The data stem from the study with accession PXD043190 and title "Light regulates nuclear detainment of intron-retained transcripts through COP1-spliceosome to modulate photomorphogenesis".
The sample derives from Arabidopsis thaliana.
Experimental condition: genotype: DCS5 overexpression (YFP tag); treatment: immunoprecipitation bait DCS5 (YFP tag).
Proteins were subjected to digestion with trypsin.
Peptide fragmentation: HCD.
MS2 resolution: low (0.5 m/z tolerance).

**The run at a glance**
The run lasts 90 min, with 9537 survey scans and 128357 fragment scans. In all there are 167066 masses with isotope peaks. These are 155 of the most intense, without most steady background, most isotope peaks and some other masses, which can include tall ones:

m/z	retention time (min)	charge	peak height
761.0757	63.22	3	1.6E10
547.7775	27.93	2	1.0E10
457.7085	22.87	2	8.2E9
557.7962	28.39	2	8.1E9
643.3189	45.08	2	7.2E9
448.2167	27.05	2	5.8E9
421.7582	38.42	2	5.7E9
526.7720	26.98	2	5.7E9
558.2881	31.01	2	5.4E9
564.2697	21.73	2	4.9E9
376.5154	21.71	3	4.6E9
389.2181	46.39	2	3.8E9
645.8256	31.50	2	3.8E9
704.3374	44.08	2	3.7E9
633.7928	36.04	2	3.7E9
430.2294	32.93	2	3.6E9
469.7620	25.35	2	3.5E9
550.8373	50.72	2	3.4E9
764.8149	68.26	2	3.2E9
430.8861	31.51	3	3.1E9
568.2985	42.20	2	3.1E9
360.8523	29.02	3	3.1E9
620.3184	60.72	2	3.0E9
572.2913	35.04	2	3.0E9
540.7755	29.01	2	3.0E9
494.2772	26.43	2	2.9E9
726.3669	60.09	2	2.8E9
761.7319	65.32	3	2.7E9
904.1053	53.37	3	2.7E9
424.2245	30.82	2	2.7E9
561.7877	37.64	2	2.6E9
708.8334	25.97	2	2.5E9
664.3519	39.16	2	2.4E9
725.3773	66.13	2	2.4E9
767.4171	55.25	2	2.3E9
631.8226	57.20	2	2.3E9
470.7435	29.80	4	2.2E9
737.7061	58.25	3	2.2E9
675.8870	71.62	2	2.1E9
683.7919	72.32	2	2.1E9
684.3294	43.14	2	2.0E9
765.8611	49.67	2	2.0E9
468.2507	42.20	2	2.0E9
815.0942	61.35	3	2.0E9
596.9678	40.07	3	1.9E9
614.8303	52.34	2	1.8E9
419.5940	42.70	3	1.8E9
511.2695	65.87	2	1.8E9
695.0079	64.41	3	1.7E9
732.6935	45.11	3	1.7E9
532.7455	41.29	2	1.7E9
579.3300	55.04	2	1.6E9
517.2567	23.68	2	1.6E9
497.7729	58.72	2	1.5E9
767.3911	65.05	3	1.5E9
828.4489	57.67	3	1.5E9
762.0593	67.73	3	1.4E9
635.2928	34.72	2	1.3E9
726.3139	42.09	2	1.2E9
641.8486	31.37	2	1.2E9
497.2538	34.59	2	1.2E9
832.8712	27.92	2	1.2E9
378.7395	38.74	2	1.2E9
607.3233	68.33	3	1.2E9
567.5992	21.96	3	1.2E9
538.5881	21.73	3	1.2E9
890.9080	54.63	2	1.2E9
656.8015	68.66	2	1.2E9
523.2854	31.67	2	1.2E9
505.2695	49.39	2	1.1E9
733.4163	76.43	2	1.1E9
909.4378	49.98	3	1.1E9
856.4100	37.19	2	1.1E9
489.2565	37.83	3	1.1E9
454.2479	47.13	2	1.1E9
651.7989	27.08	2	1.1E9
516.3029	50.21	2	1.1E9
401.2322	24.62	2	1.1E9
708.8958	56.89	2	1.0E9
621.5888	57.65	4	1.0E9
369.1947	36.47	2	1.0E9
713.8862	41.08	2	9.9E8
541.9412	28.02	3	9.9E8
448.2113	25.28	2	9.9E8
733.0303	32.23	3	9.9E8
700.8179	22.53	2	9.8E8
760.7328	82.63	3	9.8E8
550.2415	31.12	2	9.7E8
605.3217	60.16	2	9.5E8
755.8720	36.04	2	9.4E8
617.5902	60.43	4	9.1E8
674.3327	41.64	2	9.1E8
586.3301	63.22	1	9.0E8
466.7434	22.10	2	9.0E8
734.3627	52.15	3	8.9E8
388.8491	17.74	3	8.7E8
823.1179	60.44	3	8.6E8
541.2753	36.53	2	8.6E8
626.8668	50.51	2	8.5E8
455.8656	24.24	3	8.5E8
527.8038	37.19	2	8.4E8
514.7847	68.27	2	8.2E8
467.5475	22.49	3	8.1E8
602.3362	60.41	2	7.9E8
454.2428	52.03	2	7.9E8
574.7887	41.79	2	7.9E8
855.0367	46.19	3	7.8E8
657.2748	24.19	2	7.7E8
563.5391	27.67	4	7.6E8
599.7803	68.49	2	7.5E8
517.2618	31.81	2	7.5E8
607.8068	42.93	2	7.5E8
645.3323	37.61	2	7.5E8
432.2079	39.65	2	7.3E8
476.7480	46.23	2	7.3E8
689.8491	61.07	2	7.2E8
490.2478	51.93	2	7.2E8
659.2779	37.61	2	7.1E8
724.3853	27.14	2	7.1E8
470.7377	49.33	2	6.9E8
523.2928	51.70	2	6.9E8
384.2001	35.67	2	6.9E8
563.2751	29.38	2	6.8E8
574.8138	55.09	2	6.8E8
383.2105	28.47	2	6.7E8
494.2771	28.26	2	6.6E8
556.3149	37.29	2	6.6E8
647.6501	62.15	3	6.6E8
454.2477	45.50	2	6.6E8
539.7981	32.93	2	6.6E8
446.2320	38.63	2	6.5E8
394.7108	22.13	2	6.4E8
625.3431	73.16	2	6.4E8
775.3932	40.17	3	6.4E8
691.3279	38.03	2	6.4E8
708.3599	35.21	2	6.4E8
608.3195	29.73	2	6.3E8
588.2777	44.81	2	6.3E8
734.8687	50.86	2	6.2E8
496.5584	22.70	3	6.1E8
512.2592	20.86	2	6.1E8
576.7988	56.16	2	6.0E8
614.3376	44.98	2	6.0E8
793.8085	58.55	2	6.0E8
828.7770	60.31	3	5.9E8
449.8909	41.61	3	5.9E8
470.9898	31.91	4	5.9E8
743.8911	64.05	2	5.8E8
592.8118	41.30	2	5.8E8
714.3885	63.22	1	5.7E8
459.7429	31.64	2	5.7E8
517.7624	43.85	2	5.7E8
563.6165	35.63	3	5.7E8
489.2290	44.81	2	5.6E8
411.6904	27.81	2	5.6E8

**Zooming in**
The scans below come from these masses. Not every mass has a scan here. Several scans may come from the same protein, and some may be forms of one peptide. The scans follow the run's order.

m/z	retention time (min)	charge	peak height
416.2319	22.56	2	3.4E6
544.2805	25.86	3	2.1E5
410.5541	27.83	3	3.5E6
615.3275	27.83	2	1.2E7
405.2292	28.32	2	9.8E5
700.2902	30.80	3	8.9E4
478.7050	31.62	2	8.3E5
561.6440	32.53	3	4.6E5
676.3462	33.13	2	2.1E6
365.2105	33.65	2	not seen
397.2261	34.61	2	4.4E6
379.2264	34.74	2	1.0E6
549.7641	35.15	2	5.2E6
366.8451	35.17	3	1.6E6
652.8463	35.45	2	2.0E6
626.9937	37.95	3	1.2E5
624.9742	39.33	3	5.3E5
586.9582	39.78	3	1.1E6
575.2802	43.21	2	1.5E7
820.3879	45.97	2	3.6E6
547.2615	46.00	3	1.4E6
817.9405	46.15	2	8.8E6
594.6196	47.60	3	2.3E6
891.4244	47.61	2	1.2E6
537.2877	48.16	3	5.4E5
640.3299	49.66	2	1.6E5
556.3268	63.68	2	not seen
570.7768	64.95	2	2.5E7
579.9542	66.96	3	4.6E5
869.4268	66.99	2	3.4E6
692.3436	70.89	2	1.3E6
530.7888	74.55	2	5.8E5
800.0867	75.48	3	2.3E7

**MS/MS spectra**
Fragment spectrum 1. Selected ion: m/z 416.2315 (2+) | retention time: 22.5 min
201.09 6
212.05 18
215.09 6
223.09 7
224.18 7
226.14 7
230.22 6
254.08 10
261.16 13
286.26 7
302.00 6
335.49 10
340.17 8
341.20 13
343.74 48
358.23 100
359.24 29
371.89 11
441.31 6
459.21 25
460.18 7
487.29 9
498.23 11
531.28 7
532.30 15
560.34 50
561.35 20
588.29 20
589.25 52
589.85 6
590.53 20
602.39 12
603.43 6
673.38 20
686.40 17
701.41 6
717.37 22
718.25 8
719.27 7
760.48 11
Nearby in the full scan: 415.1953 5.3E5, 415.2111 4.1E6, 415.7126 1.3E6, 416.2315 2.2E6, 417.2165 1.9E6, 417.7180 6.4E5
Rank 1: no reliable match

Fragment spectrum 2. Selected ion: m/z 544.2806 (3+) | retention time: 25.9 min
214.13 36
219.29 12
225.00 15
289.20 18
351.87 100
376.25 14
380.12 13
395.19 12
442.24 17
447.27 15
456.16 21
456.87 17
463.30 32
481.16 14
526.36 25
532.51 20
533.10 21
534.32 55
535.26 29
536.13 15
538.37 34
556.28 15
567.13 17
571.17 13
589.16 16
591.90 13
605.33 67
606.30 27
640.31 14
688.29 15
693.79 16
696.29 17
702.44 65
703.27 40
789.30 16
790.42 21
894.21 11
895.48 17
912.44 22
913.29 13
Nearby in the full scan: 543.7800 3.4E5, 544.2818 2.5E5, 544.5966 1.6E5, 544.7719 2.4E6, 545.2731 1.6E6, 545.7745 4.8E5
Rank 1: QLVKDEESPAASSAAK
Probability: 90%
Could also be: n/a
Source protein: Uncharacterized membrane protein At4g09580 (At4g09580, Q8L586)
Peaks accounted for: 214.13 is a2 | 289.20 is y3 | 351.87 is y8²⁺ | 376.25 is y4 | 395.19 is y9²⁺ | 463.30 is y5 | 534.32 is y6 | 538.37 is prec-H2O³⁺ | 605.33 is y7 | 606.30 is y7 isotope | 702.44 is y8 | 789.30 is y9

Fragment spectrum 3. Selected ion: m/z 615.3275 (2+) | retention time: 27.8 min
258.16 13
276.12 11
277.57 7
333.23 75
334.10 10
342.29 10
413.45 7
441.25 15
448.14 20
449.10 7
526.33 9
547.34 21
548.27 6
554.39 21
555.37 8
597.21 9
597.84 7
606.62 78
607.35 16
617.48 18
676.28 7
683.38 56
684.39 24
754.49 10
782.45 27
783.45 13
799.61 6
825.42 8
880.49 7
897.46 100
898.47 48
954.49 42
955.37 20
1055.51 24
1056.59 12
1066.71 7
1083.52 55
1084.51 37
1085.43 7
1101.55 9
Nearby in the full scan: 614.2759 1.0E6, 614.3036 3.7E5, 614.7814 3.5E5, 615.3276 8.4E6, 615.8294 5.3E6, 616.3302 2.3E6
Rank 1: RGQVLEVDGEK
Probability: 99%
Could also be: n/a
Source protein: V-type proton ATPase subunit B3 (VHA-B3, Q8W4E2) (or a close relative)
Peaks accounted for: 258.16 is y2-H2O | 276.12 is y2 | 333.23 is y3 | 342.29 is b3 or b6²⁺ | 441.25 is b4 | 448.14 is y4 | 449.10 is y4 isotope | 526.33 is a5 | 547.34 is y5 | 548.27 is y5 isotope | 554.39 is b5 | 555.37 is b5 isotope | 606.62 is prec-H2O²⁺ | 676.28 is y6 | 683.38 is b6 | 684.39 is b6 isotope | 754.49 is a7 | 782.45 is b7 | 783.45 is b7 isotope | 880.49 is b8-NH3 | 897.46 is b8 | 898.47 is b8 isotope | 954.49 is b9 | 955.37 is b9 isotope | 1055.51 is y10-H2O or a10 | 1083.52 is b10 | 1084.51 is b10 isotope

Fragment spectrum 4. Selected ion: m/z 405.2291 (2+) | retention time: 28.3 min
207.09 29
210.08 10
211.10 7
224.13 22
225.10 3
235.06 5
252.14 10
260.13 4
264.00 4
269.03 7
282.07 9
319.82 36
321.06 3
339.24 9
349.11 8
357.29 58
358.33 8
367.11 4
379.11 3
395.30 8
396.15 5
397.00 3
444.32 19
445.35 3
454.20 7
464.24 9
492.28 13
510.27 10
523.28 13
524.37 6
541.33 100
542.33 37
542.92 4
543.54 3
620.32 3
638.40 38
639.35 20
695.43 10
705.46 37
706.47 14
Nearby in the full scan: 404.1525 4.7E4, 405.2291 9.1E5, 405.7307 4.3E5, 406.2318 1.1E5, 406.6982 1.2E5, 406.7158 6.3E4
Rank 1: NGPPSPLK
Probability: 99%
Could also be: n/a
Source protein: NAD(P)-binding Rossmann-fold superfamily protein (At4g18810, F4JRN8)
Peaks accounted for: 252.14 is b3-NH3 | 260.13 is y2 | 269.03 is b3 | 319.82 is y6²⁺ | 339.24 is y3-H2O | 349.11 is b4-NH3 | 357.29 is y3 | 358.33 is y3 isotope | 444.32 is y4 | 445.35 is y4 isotope | 523.28 is y5-H2O | 541.33 is y5 | 542.33 is y5 isotope | 620.32 is y6-H2O | 638.40 is y6 | 639.35 is y6 isotope | 695.43 is y7

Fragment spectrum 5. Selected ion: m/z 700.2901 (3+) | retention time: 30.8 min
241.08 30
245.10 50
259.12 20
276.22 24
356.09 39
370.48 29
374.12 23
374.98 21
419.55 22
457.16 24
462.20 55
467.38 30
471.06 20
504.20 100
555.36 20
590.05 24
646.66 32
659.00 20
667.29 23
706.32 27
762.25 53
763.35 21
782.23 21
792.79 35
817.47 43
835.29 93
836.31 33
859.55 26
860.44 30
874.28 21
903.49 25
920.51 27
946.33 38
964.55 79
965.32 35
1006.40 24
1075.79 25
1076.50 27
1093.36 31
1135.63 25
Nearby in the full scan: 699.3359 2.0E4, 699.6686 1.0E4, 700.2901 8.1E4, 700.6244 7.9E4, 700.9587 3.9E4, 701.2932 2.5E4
Rank 1: NKNFEEDEEEEDESVEK
Probability: 99%
Could also be: n/a
Source protein: Probable metal-nicotianamine transporter YSL5 (YSL5, Q9LUN2)
Peaks accounted for: 259.12 is y2-NH3 | 276.22 is y2 | 462.20 is y4 | 504.20 is b4 | 706.32 is y6 | 762.25 is b6 | 763.35 is b6 isotope | 835.29 is y7 | 836.31 is y7 isotope | 903.49 is b15-H2O²⁺ | 964.55 is y8 | 1006.40 is b8 | 1093.36 is y9

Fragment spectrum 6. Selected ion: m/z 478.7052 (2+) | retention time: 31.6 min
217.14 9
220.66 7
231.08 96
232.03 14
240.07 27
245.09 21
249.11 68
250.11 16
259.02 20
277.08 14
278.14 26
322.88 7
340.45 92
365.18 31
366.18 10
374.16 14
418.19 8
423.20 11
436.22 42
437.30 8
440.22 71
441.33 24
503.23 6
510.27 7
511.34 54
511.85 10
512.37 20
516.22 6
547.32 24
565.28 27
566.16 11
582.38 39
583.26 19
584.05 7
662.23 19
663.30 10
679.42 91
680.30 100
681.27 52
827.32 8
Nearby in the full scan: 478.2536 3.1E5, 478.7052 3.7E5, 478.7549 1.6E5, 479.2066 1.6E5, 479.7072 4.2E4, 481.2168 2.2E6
Rank 1: EFDEASMK
Probability: 99%
Could also be: n/a
Source protein: Phosphoribosylaminoimidazole-succinocarboxamide synthase, chloroplastic (PUR7, P38025)
Peaks accounted for: 249.11 is a2 | 259.02 is b2-H2O | 277.08 is b2 | 278.14 is y2 | 365.18 is y3 | 366.18 is y3 isotope | 374.16 is b3-H2O | 418.19 is y4-H2O | 436.22 is y4 | 437.30 is y4 isotope | 503.23 is b4-H2O | 547.32 is y5-H2O | 565.28 is y5 | 566.16 is y5 isotope | 662.23 is y6-H2O or b6-NH3 | 680.30 is y6 | 681.27 is y6 isotope | 827.32 is y7

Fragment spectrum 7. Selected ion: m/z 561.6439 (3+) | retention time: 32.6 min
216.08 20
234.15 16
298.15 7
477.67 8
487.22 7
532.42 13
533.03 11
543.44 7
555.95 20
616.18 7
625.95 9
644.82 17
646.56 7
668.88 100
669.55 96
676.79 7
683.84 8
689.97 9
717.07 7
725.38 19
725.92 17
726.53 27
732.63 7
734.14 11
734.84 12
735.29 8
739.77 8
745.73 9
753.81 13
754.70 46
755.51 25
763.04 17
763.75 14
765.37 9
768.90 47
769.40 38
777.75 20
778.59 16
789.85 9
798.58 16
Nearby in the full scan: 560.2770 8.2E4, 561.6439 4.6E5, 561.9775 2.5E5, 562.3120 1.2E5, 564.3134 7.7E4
Rank 1: SAGVTRPERPGLDLSK
Probability: 99%
Could also be: n/a
Source protein: NAD(P)-binding Rossmann-fold superfamily protein (At4g18810, F4JRN8)
Peaks accounted for: 216.08 is b3 | 234.15 is y2 | 477.67 is b9²⁺ | 533.03 is y15³⁺ | 555.95 is prec-H2O³⁺ | 668.88 is b13²⁺ | 725.38 is b14²⁺ or y13-H2O²⁺ | 734.84 is y13²⁺ | 763.04 is y14²⁺ | 768.90 is b15²⁺ | 798.58 is y15²⁺ or b8

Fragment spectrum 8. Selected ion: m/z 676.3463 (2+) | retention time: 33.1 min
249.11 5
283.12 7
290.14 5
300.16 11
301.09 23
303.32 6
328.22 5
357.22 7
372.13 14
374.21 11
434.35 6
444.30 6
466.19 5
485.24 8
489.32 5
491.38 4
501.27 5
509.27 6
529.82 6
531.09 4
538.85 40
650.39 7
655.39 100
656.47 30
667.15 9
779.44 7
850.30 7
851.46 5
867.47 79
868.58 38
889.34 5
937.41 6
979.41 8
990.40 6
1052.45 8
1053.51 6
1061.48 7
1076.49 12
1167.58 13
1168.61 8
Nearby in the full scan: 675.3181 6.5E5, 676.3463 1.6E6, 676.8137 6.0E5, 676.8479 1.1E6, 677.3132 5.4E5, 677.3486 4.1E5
Rank 1: AIDGQPDPGGPTVK
Probability: 99%
Could also be: n/a
Source protein: UPF0603 protein At1g54780, chloroplastic (At1g54780, Q9ZVL6)
Peaks accounted for: 283.12 is b3-NH3 | 300.16 is b3 | 328.22 is y7²⁺ | 357.22 is b4 | 434.35 is y9²⁺ | 444.30 is y4 | 485.24 is b5 | 489.32 is y10-H2O²⁺ | 501.27 is y5 | 655.39 is y7 | 656.47 is y7 isotope | 667.15 is prec-H2O²⁺ | 867.47 is y9 | 868.58 is y9 isotope | 1052.45 is y11 | 1053.51 is y11 isotope | 1167.58 is y12 | 1168.61 is y12 isotope

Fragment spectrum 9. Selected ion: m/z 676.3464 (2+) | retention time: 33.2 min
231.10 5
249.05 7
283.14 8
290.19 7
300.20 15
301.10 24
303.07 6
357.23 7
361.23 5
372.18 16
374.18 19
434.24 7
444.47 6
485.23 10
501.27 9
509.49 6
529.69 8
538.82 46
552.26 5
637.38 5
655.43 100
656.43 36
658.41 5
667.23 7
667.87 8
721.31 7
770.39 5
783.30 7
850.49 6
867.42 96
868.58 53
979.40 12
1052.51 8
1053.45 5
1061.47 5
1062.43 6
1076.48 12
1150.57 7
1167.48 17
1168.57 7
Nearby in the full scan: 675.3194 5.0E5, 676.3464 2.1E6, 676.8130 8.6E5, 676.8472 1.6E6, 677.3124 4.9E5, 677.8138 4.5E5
The same precursor as scan 8 and at about the same time. Recurring here: that scan's b4, b5, y5, y7, y9, y9²⁺, y11 and y12.
Rank 1: AIDGQPDPGGPTVK
Probability: 99%
Could also be: n/a
Source protein: UPF0603 protein At1g54780, chloroplastic (At1g54780, Q9ZVL6)
Peaks accounted for: 283.14 is b3-NH3 | 300.20 is b3 | 357.23 is b4 | 434.24 is y9²⁺ | 485.23 is b5 | 501.27 is y5 | 637.38 is y7-H2O | 655.43 is y7 | 656.43 is y7 isotope | 667.23 is prec-H2O²⁺ | 770.39 is y8 | 850.49 is y9-NH3 | 867.42 is y9 | 868.58 is y9 isotope | 1052.51 is y11 | 1053.45 is y11 isotope | 1150.57 is y12-NH3 | 1167.48 is y12 | 1168.57 is y12 isotope

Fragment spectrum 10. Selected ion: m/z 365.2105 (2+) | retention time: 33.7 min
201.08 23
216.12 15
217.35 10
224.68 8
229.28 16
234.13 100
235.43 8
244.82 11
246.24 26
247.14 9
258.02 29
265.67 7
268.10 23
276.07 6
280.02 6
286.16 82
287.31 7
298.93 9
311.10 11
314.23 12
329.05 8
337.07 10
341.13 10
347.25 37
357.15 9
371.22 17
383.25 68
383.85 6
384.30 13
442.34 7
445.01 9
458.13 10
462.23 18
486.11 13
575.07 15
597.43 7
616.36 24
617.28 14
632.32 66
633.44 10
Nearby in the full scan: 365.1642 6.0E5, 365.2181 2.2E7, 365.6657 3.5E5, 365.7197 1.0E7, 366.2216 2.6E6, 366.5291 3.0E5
Rank 1: PGLDLSK
Probability: 99%
Could also be: n/a
Source protein: NAD(P)-binding Rossmann-fold superfamily protein (At4g18810, F4JRN8)
Peaks accounted for: 216.12 is y2-H2O | 234.13 is y2 | 268.10 is b3 | 347.25 is y3 | 383.25 is b4 | 462.23 is y4 | 632.32 is y6 | 633.44 is y6 isotope

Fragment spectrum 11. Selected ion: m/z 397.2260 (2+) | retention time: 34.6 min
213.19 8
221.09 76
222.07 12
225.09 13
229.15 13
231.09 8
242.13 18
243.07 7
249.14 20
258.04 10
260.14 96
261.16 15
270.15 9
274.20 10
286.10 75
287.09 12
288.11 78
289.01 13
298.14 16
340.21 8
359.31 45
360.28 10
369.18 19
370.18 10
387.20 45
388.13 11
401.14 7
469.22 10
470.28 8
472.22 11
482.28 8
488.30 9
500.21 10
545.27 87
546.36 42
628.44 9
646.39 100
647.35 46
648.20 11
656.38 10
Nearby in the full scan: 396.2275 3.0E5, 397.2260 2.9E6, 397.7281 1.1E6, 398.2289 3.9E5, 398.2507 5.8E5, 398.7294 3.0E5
Rank 1: FTGEVLK
Probability: 99%
Could also be: n/a
Source protein: V-type proton ATPase subunit B3 (VHA-B3, Q8W4E2) (or a close relative)
Peaks accounted for: 221.09 is a2 | 231.09 is b2-H2O | 249.14 is b2 | 260.14 is y2 | 288.11 is b3-H2O | 359.31 is y3 | 360.28 is y3 isotope | 488.30 is y4 | 545.27 is y5 | 546.36 is y5 isotope | 646.39 is y6

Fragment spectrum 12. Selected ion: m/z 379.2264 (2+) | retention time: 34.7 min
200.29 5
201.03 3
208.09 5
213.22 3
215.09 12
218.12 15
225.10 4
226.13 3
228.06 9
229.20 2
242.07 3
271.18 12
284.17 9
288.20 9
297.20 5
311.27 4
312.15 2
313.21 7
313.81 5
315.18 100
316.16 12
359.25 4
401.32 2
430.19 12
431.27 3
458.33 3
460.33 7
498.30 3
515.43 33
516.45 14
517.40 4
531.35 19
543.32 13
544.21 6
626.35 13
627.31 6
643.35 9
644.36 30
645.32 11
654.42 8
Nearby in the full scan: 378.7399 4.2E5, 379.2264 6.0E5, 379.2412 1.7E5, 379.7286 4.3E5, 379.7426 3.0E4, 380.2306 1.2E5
Rank 1: LTLDPAK
Probability: 98%
Could also be: n/a
Source protein: Aspartokinase 2, chloroplastic (AK2, O23653)
Peaks accounted for: 201.03 is y2-NH3 | 215.09 is b2 | 218.12 is y2 | 297.20 is y3-H2O | 315.18 is y3 | 430.19 is y4 | 431.27 is y4 isotope | 543.32 is y5 | 626.35 is y6-H2O | 644.36 is y6 | 645.32 is y6 isotope

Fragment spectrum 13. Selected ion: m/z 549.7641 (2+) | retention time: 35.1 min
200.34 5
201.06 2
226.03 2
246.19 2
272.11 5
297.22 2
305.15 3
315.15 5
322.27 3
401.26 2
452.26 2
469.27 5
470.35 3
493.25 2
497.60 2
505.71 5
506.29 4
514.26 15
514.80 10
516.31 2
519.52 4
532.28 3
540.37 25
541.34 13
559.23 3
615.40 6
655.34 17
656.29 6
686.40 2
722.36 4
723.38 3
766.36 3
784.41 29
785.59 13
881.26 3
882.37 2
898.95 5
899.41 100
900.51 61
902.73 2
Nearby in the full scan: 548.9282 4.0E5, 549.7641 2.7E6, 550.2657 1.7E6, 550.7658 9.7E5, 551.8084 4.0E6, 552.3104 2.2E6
Rank 1: AKDEDAFFR
Probability: 99%
Could also be: n/a
Source protein: L-ascorbate peroxidase 3 (APX3, Q42564)
Peaks accounted for: 297.22 is b3-H2O | 305.15 is y2-NH3 | 315.15 is b3 | 322.27 is y2 | 452.26 is y3-NH3 | 469.27 is y3 | 514.26 is y8²⁺ | 540.37 is y4 | 559.23 is b5 | 655.34 is y5 | 656.29 is y5 isotope | 766.36 is y6-H2O | 784.41 is y6 | 785.59 is y6 isotope | 899.41 is y7 | 900.51 is y7 isotope

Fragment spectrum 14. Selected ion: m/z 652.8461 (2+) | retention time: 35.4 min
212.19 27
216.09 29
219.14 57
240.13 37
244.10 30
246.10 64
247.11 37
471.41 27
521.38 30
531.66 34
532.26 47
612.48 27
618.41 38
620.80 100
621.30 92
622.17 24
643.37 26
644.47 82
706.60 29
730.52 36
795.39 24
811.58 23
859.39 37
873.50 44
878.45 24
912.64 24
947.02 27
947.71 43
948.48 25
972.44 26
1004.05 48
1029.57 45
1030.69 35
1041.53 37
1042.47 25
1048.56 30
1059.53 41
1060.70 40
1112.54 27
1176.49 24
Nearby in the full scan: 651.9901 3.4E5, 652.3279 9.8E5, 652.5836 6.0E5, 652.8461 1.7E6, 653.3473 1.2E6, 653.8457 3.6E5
Rank 1: KM[+15.9949]GIEGIAENVK
Probability: 99%
Could also be: n/a
Source protein: Glutamate decarboxylase 2 (GAD2, Q42472)
Peaks accounted for: 246.10 is y2 | 471.41 is y4-H2O | 730.52 is y7 | 859.39 is y8 | 972.44 is y9 | 1029.57 is y10 | 1030.69 is y10 isotope | 1041.53 is b10-H2O | 1059.53 is b10 | 1176.49 is y11

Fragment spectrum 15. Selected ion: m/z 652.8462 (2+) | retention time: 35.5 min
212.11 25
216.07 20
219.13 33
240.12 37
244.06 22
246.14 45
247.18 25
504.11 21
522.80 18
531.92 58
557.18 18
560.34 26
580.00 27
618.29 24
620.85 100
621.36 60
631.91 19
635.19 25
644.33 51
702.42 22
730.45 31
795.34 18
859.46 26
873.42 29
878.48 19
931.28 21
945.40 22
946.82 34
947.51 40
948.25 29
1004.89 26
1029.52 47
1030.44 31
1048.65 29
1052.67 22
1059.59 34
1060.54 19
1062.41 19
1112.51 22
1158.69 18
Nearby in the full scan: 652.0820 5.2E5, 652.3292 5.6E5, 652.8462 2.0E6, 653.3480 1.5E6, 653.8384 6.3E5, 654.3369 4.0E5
The same precursor as scan 14 and at about the same time. The peaks in common include scan 14's b10, y2, y7, y8 and y10.
Rank 1: KM[+15.9949]GIEGIAENVK
Probability: 99%
Could also be: n/a
Source protein: Glutamate decarboxylase 2 (GAD2, Q42472)
Peaks accounted for: 246.14 is y2 | 557.18 is b5-H2O | 560.34 is y5 | 580.00 is b11²⁺ or y11-H2O²⁺ | 644.33 is prec-H2O²⁺ | 730.45 is y7 | 859.46 is y8 | 945.40 is b9 | 1029.52 is y10 | 1030.44 is y10 isotope | 1059.59 is b10 | 1060.54 is b10 isotope | 1158.69 is b11

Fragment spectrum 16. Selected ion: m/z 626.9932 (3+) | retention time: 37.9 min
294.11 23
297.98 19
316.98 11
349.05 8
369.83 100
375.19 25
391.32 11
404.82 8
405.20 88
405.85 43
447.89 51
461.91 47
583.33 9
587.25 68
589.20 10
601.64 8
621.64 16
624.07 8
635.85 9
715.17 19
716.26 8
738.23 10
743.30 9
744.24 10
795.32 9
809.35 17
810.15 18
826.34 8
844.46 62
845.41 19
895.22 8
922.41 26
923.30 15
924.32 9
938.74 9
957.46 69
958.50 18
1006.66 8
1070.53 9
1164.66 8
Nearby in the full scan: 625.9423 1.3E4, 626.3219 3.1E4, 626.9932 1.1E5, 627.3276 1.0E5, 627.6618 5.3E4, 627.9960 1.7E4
Rank 1: LRESHDAILEQPDISR
Probability: 90%
Could also be: n/a
Source protein: Major Facilitator Superfamily with SPX (SYG1/Pho81/XPR1) domain-containing protein (VPT1, F4I0G7)
Peaks accounted for: 294.11 is y5²⁺ | 349.05 is y6-H2O²⁺ | 369.83 is b6²⁺ | 375.19 is y3 | 405.20 is b7²⁺ | 461.91 is b8²⁺ | 587.25 is y5 | 738.23 is b6 | 809.35 is b7 | 826.34 is y7-H2O | 844.46 is y7 | 845.41 is y7 isotope | 922.41 is b8 | 923.30 is b8 isotope | 957.46 is y8 | 958.50 is y8 isotope | 1070.53 is y9 | 1164.66 is b10

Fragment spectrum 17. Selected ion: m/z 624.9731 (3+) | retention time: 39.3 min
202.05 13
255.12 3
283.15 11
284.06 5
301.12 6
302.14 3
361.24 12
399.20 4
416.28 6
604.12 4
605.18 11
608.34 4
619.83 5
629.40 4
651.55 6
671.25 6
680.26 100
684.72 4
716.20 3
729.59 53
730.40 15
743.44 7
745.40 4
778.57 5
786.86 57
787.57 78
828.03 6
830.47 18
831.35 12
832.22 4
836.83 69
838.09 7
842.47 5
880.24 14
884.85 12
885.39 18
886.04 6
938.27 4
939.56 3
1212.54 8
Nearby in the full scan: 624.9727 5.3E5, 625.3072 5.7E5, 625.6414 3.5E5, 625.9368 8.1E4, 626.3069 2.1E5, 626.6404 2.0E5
Rank 1: NSVDVGSLRDPQEDSVR
Probability: 99%
Could also be: n/a
Source protein: Cytochrome b-c1 complex subunit Rieske-1, mitochondrial (UCR1-1, Q94JS0) (or a close relative)
Peaks accounted for: 202.05 is b2 | 283.15 is b3-H2O | 301.12 is b3 | 361.24 is y3 | 399.20 is b4-NH3 | 605.18 is y5 | 651.55 is y11²⁺ | 680.26 is y12²⁺ | 729.59 is y13²⁺ | 786.86 is y14²⁺ | 830.47 is y7 | 831.35 is y7 isotope | 836.83 is y15²⁺ | 880.24 is y16²⁺

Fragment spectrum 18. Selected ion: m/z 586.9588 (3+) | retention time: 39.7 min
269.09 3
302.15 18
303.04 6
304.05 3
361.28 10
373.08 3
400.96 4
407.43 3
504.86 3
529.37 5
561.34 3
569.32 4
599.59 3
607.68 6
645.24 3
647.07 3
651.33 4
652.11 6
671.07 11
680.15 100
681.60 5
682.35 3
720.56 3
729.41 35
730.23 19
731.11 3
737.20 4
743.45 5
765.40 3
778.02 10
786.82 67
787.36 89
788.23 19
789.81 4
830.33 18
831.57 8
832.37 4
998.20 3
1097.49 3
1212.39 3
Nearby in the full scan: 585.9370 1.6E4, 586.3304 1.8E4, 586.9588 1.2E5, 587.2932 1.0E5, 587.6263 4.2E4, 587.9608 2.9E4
Against scan 17, this peptide measures about 114.04 Da lighter. The peaks in common include that scan's y3, y7, y11²⁺, y12²⁺ and y13²⁺.
Rank 1: SVDVGSLRDPQEDSVR
Probability: 99%
Could also be: n/a
Source protein: Cytochrome b-c1 complex subunit Rieske-1, mitochondrial (UCR1-1, Q94JS0) (or a close relative)
Peaks accounted for: 302.15 is b3 | 361.28 is y3 | 504.86 is b10-H2O²⁺ | 607.68 is y10²⁺ | 651.33 is y11²⁺ | 671.07 is y12-H2O²⁺ | 680.15 is y12²⁺ | 729.41 is y13²⁺ | 743.45 is b14²⁺ | 778.02 is y14-H2O²⁺ | 787.36 is y14²⁺ | 830.33 is y7

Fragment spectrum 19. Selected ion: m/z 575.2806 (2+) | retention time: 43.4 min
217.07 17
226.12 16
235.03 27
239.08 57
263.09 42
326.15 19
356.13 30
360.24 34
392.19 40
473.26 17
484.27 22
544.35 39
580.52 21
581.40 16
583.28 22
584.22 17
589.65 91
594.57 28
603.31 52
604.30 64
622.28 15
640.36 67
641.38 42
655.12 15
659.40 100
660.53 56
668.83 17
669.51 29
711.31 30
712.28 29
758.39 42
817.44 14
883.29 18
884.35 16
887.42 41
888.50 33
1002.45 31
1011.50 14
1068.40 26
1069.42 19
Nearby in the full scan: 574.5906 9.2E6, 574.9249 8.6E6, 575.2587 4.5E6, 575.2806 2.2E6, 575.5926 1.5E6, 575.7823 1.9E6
Rank 1: FDEVDAIGGAR
Probability: 99%
Could also be: n/a
Source protein: 26S proteasome regulatory subunit 7 homolog A (RPT1A, Q9SSB5)
Peaks accounted for: 235.03 is a2 | 263.09 is b2 | 360.24 is y4 | 392.19 is b3 | 473.26 is y5 | 544.35 is y6 | 659.40 is y7 | 660.53 is y7 isotope | 758.39 is y8 | 887.42 is y9 | 1002.45 is y10

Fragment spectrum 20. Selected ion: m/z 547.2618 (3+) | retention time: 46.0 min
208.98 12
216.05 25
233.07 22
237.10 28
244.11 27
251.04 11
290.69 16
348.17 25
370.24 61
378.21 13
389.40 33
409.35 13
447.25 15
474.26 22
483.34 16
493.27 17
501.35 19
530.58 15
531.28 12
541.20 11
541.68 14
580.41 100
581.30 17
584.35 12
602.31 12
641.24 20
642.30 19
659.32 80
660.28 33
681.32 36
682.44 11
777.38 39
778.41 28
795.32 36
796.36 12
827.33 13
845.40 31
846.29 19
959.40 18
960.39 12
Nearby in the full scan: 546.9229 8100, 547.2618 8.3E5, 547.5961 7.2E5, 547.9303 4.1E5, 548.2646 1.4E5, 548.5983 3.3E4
Rank 1: KNEETGWNTPIHVD
Probability: 99%
Could also be: n/a
Source protein: Glutamate decarboxylase 2 (GAD2, Q42472)
Peaks accounted for: 233.07 is y2 | 290.69 is y5²⁺ | 370.24 is y3 | 389.40 is y7-H2O²⁺ | 483.34 is y4 | 501.35 is b4 | 580.41 is y5 | 581.30 is y5 isotope | 584.35 is b5-H2O | 602.31 is b5 | 641.24 is b6-H2O | 659.32 is b6 | 660.28 is b6 isotope | 681.32 is y6 | 682.44 is y6 isotope | 795.32 is y7 | 796.36 is y7 isotope | 845.40 is b7 | 846.29 is b7 isotope | 959.40 is b8 | 960.39 is b8 isotope

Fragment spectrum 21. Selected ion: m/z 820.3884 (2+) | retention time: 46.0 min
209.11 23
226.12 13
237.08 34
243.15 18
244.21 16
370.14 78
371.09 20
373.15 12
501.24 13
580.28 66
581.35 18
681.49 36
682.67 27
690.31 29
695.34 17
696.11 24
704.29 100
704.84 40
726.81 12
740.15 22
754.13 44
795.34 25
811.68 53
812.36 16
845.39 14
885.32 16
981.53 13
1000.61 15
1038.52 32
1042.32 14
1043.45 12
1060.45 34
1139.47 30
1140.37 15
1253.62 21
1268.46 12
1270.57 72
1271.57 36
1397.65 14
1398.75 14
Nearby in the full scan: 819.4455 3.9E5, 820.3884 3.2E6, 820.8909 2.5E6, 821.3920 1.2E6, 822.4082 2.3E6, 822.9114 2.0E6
Same neutral mass as scan 20, in a different charge state and at about the same time. The peaks in common include scan 20's b4, b7, y3, y5, y6 and y7.
Rank 1: KNEETGWNTPIHVD
Probability: 99%
Could also be: n/a
Source protein: Glutamate decarboxylase 2 (GAD2, Q42472)
Peaks accounted for: 226.12 is b2-NH3 | 243.15 is b2 | 370.14 is y3 | 371.09 is y3 isotope | 501.24 is b4 | 580.28 is y5 | 581.35 is y5 isotope | 681.49 is y6 | 690.31 is y12-H2O²⁺ | 704.29 is b12²⁺ | 754.13 is b13²⁺ | 795.34 is y7 | 811.68 is prec-H2O²⁺ | 812.36 is prec-NH3²⁺ | 845.39 is b7 | 981.53 is y8 | 1038.52 is y9 | 1060.45 is b9 | 1139.47 is y10 | 1140.37 is y10 isotope | 1253.62 is b11-NH3 | 1268.46 is y11 | 1270.57 is b11 | 1271.57 is b11 isotope | 1397.65 is y12 | 1398.75 is y12 isotope

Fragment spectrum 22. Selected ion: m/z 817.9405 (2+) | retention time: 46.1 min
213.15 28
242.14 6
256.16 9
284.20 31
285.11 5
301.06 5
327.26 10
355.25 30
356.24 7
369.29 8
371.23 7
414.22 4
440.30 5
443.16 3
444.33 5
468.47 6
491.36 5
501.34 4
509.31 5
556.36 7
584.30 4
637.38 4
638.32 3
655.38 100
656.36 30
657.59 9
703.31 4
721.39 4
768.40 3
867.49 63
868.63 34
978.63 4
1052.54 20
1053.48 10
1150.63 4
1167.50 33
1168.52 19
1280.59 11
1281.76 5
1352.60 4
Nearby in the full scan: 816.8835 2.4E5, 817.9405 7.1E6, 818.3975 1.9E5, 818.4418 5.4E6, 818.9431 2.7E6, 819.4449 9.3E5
Against scan 9, the neutral mass is about 283.19 Da heavier. Shared peaks include scan 9's y5, y7, y9, y11 and y12. Moved by the same mass: that scan's b5 to 768.40 (b8 here).
Rank 1: LVAAIDGQPDPGGPTVK
Probability: 99%
Could also be: n/a
Source protein: UPF0603 protein At1g54780, chloroplastic (At1g54780, Q9ZVL6)
Peaks accounted for: 213.15 is b2 | 256.16 is a3 | 284.20 is b3 | 327.26 is a4 | 355.25 is b4 | 356.24 is b4 isotope | 440.30 is a5 | 444.33 is y4 | 468.47 is b5 | 501.34 is y5 | 584.30 is y12²⁺ | 637.38 is y7-H2O | 655.38 is y7 | 656.36 is y7 isotope | 768.40 is b8 | 867.49 is y9 | 868.63 is y9 isotope | 978.63 is y10-NH3 | 1052.54 is y11 | 1053.48 is y11 isotope | 1150.63 is y12-NH3 | 1167.50 is y12 | 1168.52 is y12 isotope | 1280.59 is y13 | 1281.76 is y13 isotope

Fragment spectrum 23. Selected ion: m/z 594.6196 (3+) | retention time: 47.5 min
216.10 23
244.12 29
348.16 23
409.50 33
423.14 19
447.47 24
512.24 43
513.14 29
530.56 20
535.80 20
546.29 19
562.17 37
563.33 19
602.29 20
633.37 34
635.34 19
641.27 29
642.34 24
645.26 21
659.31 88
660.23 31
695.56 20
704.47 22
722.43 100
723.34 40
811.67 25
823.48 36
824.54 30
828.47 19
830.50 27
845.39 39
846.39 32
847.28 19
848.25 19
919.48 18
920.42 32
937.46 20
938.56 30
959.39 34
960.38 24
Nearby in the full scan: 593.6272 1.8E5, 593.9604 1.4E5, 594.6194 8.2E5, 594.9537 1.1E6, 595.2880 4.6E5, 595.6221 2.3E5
Against scan 20, the neutral mass is about 142.07 Da heavier. Shared peaks include scan 20's b5, b6, b7 and b8. Shifted by that mass: that scan's y3 to 512.24 (y5 here), y5 to 722.43 (y7 here), y6 to 823.48 (y8 here), y7 to 937.46 (y9 here).
Rank 1: KNEETGWNTPIHVDAA
Probability: 99%
Could also be: n/a
Source protein: Glutamate decarboxylase 2 (GAD2, Q42472)
Peaks accounted for: 423.14 is b7²⁺ | 512.24 is y5 | 562.17 is y10²⁺ | 602.29 is b5 | 641.27 is b6-H2O or y12²⁺ | 659.31 is b6 | 660.23 is b6 isotope | 695.56 is b12-H2O²⁺ | 704.47 is b12²⁺ | 722.43 is y7 | 723.34 is y7 isotope | 811.67 is b14²⁺ | 823.48 is y8 | 845.39 is b7 | 919.48 is y9-H2O | 937.46 is y9 | 959.39 is b8 | 960.38 is b8 isotope

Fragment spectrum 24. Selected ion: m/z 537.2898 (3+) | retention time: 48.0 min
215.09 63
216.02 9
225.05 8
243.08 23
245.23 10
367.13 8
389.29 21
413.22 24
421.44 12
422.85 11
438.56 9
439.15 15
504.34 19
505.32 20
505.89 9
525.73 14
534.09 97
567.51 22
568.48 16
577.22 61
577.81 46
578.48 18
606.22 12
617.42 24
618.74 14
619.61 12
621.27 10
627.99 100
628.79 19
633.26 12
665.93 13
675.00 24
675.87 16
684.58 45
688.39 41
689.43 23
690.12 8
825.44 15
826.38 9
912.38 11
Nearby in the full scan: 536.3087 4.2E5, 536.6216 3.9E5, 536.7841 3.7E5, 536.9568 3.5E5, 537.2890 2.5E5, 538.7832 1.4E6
Rank 1: ELLTSGPSHAIDITR
Probability: 99%
Could also be: n/a
Source protein: Sphingoid long-chain bases kinase 2, mitochondrial (LCKB2, O82359)
Peaks accounted for: 215.09 is a2 | 225.05 is b2-H2O | 243.08 is b2 | 389.29 is y3 | 413.22 is y7²⁺ | 504.34 is y4 | 505.32 is y9²⁺ | 534.09 is y10²⁺ | 577.22 is y11²⁺ | 617.42 is y5 | 627.99 is y12²⁺ | 684.58 is y13²⁺ | 688.39 is y6 | 689.43 is y6 isotope | 825.44 is y7 | 826.38 is y7 isotope | 912.38 is y8

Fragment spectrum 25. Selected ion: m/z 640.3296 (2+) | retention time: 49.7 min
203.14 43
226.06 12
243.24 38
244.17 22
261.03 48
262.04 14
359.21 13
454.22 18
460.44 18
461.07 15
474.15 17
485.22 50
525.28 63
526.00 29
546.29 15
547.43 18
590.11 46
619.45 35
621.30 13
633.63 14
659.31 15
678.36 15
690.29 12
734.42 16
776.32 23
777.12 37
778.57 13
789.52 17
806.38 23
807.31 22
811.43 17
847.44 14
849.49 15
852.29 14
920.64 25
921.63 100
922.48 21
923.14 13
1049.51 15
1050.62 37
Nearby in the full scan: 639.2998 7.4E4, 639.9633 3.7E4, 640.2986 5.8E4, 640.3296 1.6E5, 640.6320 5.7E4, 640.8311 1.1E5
Rank 1: TEKDFLDAVNK
Probability: 99%
Could also be: n/a
Source protein: 26S proteasome regulatory subunit 7 homolog A (RPT1A, Q9SSB5) (or a close relative)
Peaks accounted for: 203.14 is a2 | 243.24 is y2-H2O | 261.03 is y2 | 359.21 is b3 | 474.15 is b4 | 525.28 is y9²⁺ | 546.29 is y5 | 590.11 is y10²⁺ | 621.30 is b5 | 659.31 is y6 | 734.42 is b6 | 806.38 is y7 | 849.49 is b7 | 921.63 is y8 | 922.48 is y8 isotope | 1049.51 is y9

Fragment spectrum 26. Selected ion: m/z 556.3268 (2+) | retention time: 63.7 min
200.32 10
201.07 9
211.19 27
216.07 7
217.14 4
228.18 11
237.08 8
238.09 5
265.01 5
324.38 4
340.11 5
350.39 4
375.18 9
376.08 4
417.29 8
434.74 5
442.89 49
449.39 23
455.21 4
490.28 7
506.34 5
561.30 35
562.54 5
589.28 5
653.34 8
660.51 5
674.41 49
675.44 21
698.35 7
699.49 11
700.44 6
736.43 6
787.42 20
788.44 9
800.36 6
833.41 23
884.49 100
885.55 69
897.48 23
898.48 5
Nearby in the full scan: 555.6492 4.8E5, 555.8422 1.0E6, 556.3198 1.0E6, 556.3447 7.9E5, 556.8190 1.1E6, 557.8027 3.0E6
Rank 1: LNPGTGLKSKP
Probability: 55%
Could also be: other (45%)
Source protein: SAUR-like auxin-responsive protein family (SAUR70, Q2V359), if the peptide is right
Peaks accounted for: 200.32 is a2 | 211.19 is b2-NH3 | 228.18 is b2 | 442.89 is y9²⁺ | 455.21 is a5 | 653.34 is b7 | 787.42 is y8 | 788.44 is y8 isotope | 884.49 is y9 | 885.55 is y9 isotope

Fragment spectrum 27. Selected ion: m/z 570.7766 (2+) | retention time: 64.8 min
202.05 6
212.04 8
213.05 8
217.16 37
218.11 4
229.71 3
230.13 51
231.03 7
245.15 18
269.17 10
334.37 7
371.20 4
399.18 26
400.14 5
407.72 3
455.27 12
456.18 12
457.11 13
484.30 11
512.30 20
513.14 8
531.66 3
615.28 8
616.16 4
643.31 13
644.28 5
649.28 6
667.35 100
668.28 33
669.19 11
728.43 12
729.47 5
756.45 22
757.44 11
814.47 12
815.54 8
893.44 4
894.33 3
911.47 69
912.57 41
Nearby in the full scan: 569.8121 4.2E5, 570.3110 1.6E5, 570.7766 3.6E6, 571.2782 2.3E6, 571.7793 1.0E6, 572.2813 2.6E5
Rank 1: unidentified

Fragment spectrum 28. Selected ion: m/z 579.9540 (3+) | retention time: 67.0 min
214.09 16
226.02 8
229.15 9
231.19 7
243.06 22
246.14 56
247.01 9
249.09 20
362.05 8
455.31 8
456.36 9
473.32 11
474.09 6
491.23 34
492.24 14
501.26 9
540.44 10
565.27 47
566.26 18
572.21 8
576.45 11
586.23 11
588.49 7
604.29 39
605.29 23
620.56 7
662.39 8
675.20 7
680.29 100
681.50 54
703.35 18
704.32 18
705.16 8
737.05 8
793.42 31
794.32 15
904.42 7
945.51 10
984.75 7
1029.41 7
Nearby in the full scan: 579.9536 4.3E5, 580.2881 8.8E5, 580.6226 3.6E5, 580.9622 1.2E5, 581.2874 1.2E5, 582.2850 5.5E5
Rank 1: TM[+15.9949]LEIVNQLDGFDAR
Probability: 99%
Could also be: n/a
Source protein: 26S proteasome regulatory subunit 7 homolog A (RPT1A, Q9SSB5)
Peaks accounted for: 229.15 is y2-NH3 | 231.19 is b2-H2O | 246.14 is y2 | 249.09 is b2 | 362.05 is b3 | 473.32 is b8²⁺ | 491.23 is b4 | 492.24 is b4 isotope | 565.27 is y5 | 566.26 is y5 isotope | 586.23 is b5-H2O | 604.29 is b5 | 662.39 is y6-H2O | 680.29 is y6 | 703.35 is b6 | 793.42 is y7 | 794.32 is y7 isotope | 904.42 is y8-NH3 | 945.51 is b8

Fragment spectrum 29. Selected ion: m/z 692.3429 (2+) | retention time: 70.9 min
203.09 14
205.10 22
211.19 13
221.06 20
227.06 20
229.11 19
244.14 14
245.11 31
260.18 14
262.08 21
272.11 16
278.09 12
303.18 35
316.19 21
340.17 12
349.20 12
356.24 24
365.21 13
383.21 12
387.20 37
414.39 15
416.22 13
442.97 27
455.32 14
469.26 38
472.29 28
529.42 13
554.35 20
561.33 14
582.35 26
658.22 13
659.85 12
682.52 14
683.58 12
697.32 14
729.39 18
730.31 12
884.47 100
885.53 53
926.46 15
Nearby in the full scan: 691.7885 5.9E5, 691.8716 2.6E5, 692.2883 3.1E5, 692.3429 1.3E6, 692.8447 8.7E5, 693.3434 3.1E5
Rank 1: AAEDLPEELIFH
Probability: 99%
Could also be: n/a
Source protein: Glutamate decarboxylase 2 (GAD2, Q42472)
Peaks accounted for: 244.14 is a3 | 272.11 is b3 | 303.18 is y2 | 387.20 is b4 | 416.22 is y3 | 442.97 is y7²⁺ | 472.29 is a5 | 529.42 is y4 | 658.22 is y5 | 884.47 is y7 | 885.53 is y7 isotope

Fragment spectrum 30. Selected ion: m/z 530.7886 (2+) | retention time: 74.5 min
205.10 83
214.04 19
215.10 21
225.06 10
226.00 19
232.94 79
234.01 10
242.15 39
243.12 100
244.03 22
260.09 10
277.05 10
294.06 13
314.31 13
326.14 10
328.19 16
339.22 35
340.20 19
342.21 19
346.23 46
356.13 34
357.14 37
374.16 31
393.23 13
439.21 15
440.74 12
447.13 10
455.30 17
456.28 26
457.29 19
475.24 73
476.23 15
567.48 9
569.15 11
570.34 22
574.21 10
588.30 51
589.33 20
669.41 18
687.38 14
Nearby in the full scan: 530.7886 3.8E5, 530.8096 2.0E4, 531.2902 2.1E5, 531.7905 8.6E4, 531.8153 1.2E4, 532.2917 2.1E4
Rank 1: TMLEIVNQL
Probability: 99%
Could also be: n/a
Source protein: 26S proteasome regulatory subunit 7 homolog A (RPT1A, Q9SSB5)
Peaks accounted for: 205.10 is a2 | 215.10 is b2-H2O | 232.94 is b2 | 242.15 is y2-H2O | 260.09 is y2 | 328.19 is b3-H2O | 346.23 is b3 | 356.13 is y3-H2O | 374.16 is y3 | 456.28 is y4-NH3 | 475.24 is b4 | 476.23 is b4 isotope | 570.34 is b5-H2O | 588.30 is b5 | 589.33 is b5 isotope | 669.41 is b6-H2O | 687.38 is b6

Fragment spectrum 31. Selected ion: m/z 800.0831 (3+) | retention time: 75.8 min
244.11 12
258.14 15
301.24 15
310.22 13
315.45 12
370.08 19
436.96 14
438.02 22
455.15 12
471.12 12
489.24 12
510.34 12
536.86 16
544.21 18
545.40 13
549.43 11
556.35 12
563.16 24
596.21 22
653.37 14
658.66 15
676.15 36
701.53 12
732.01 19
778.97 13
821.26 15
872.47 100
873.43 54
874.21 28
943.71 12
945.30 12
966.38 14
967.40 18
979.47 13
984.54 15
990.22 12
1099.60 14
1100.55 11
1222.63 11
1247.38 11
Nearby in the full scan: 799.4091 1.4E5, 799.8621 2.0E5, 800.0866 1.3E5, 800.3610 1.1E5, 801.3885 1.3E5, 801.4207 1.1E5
Rank 1: AVGENILDATVSENLPVLATDEK
Probability: 90%
Could also be: n/a
Source protein: UPF0603 protein At1g54780, chloroplastic (At1g54780, Q9ZVL6)
Peaks accounted for: 258.14 is y2-H2O | 436.96 is y8²⁺ | 471.12 is b5 | 556.35 is a6 | 563.16 is y5 | 658.66 is y12²⁺ | 676.15 is y6 | 872.47 is y8 | 873.43 is y8 isotope | 984.54 is b10 | 1099.60 is y10 | 1100.55 is y10 isotope

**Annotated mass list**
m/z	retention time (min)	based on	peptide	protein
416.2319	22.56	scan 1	no label	-
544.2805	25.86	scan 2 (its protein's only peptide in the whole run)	QLVKDEESPAASSAAK	At4g09580 (rests on one peptide)
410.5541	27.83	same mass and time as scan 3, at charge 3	RGQVLEVDGEK	VHA-B3 (or a close relative)
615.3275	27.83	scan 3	RGQVLEVDGEK	VHA-B3 (or a close relative)
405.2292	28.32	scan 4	NGPPSPLK	NAD(P)-binding Rossmann-fold superfamily protein (F4JRN8)
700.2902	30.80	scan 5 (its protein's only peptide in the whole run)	NKNFEEDEEEEDESVEK	YSL5 (rests on one peptide)
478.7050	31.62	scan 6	EFDEASMK	PUR7
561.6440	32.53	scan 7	SAGVTRPERPGLDLSK	NAD(P)-binding Rossmann-fold superfamily protein (F4JRN8)
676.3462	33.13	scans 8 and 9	AIDGQPDPGGPTVK	At1g54780
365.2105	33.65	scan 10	PGLDLSK	NAD(P)-binding Rossmann-fold superfamily protein (F4JRN8)
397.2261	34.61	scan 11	FTGEVLK	VHA-B3 (or a close relative)
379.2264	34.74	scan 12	LTLDPAK	AK2
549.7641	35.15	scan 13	AKDEDAFFR	APX3
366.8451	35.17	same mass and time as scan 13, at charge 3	AKDEDAFFR	APX3
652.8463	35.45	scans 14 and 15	KM[+15.9949]GIEGIAENVK	GAD2
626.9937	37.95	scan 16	LRESHDAILEQPDISR	VPT1
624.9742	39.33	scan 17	NSVDVGSLRDPQEDSVR	UCR1-1 (or a close relative)
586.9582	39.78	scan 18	SVDVGSLRDPQEDSVR	UCR1-1 (or a close relative)
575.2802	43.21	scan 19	FDEVDAIGGAR	RPT1A
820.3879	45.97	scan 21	KNEETGWNTPIHVD	GAD2
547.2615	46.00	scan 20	KNEETGWNTPIHVD	GAD2
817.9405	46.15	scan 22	LVAAIDGQPDPGGPTVK	At1g54780
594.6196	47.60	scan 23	KNEETGWNTPIHVDAA	GAD2
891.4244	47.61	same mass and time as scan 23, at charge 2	KNEETGWNTPIHVDAA	GAD2
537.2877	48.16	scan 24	ELLTSGPSHAIDITR	LCKB2
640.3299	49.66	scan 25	TEKDFLDAVNK	RPT1A (or a close relative)
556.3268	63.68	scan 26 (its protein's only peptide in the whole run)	LNPGTGLKSKP (uncertain)	SAUR70, if the peptide is right (rests on one peptide)
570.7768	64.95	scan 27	no label	-
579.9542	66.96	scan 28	TM[+15.9949]LEIVNQLDGFDAR	RPT1A
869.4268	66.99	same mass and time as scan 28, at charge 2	TM[+15.9949]LEIVNQLDGFDAR	RPT1A
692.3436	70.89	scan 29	AAEDLPEELIFH	GAD2
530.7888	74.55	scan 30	TMLEIVNQL	RPT1A
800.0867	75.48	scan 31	AVGENILDATVSENLPVLATDEK	At1g54780

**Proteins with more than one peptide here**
- Scans 3 and 11: 2 peptides of V-type proton ATPase subunit B3 (VHA-B3, Q8W4E2). These scans cover residues 55-65 and 86-92 of its 487 residues. Each could also come from a close relative.
- Scans 4, 7 and 10: 3 peptides of NAD(P)-binding Rossmann-fold superfamily protein (At4g18810, F4JRN8). These scans cover residues 91-98 and 448-463 of its 627 residues.
- Scans 8, 9, 22 and 31: 3 peptides of UPF0603 protein At1g54780, chloroplastic (At1g54780, Q9ZVL6). These scans cover residues 188-210 and 222-238 of its 285 residues.
- Scans 14, 15, 20, 21, 23 and 29: 4 peptides of Glutamate decarboxylase 2 (GAD2, Q42472). These scans cover residues 230-245, 291-302 and 453-464 of its 494 residues.
- Scans 17 and 18: 2 peptides of Cytochrome b-c1 complex subunit Rieske-1, mitochondrial (UCR1-1, Q94JS0). These scans cover residues 186-202 of its 272 residues. Each could also come from a close relative.
- Scans 19, 25, 28 and 30: 4 peptides of 26S proteasome regulatory subunit 7 homolog A (RPT1A, Q9SSB5). These scans cover residues 267-277, 291-305 and 398-408 of its 426 residues. 1 of the peptides could also come from a close relative.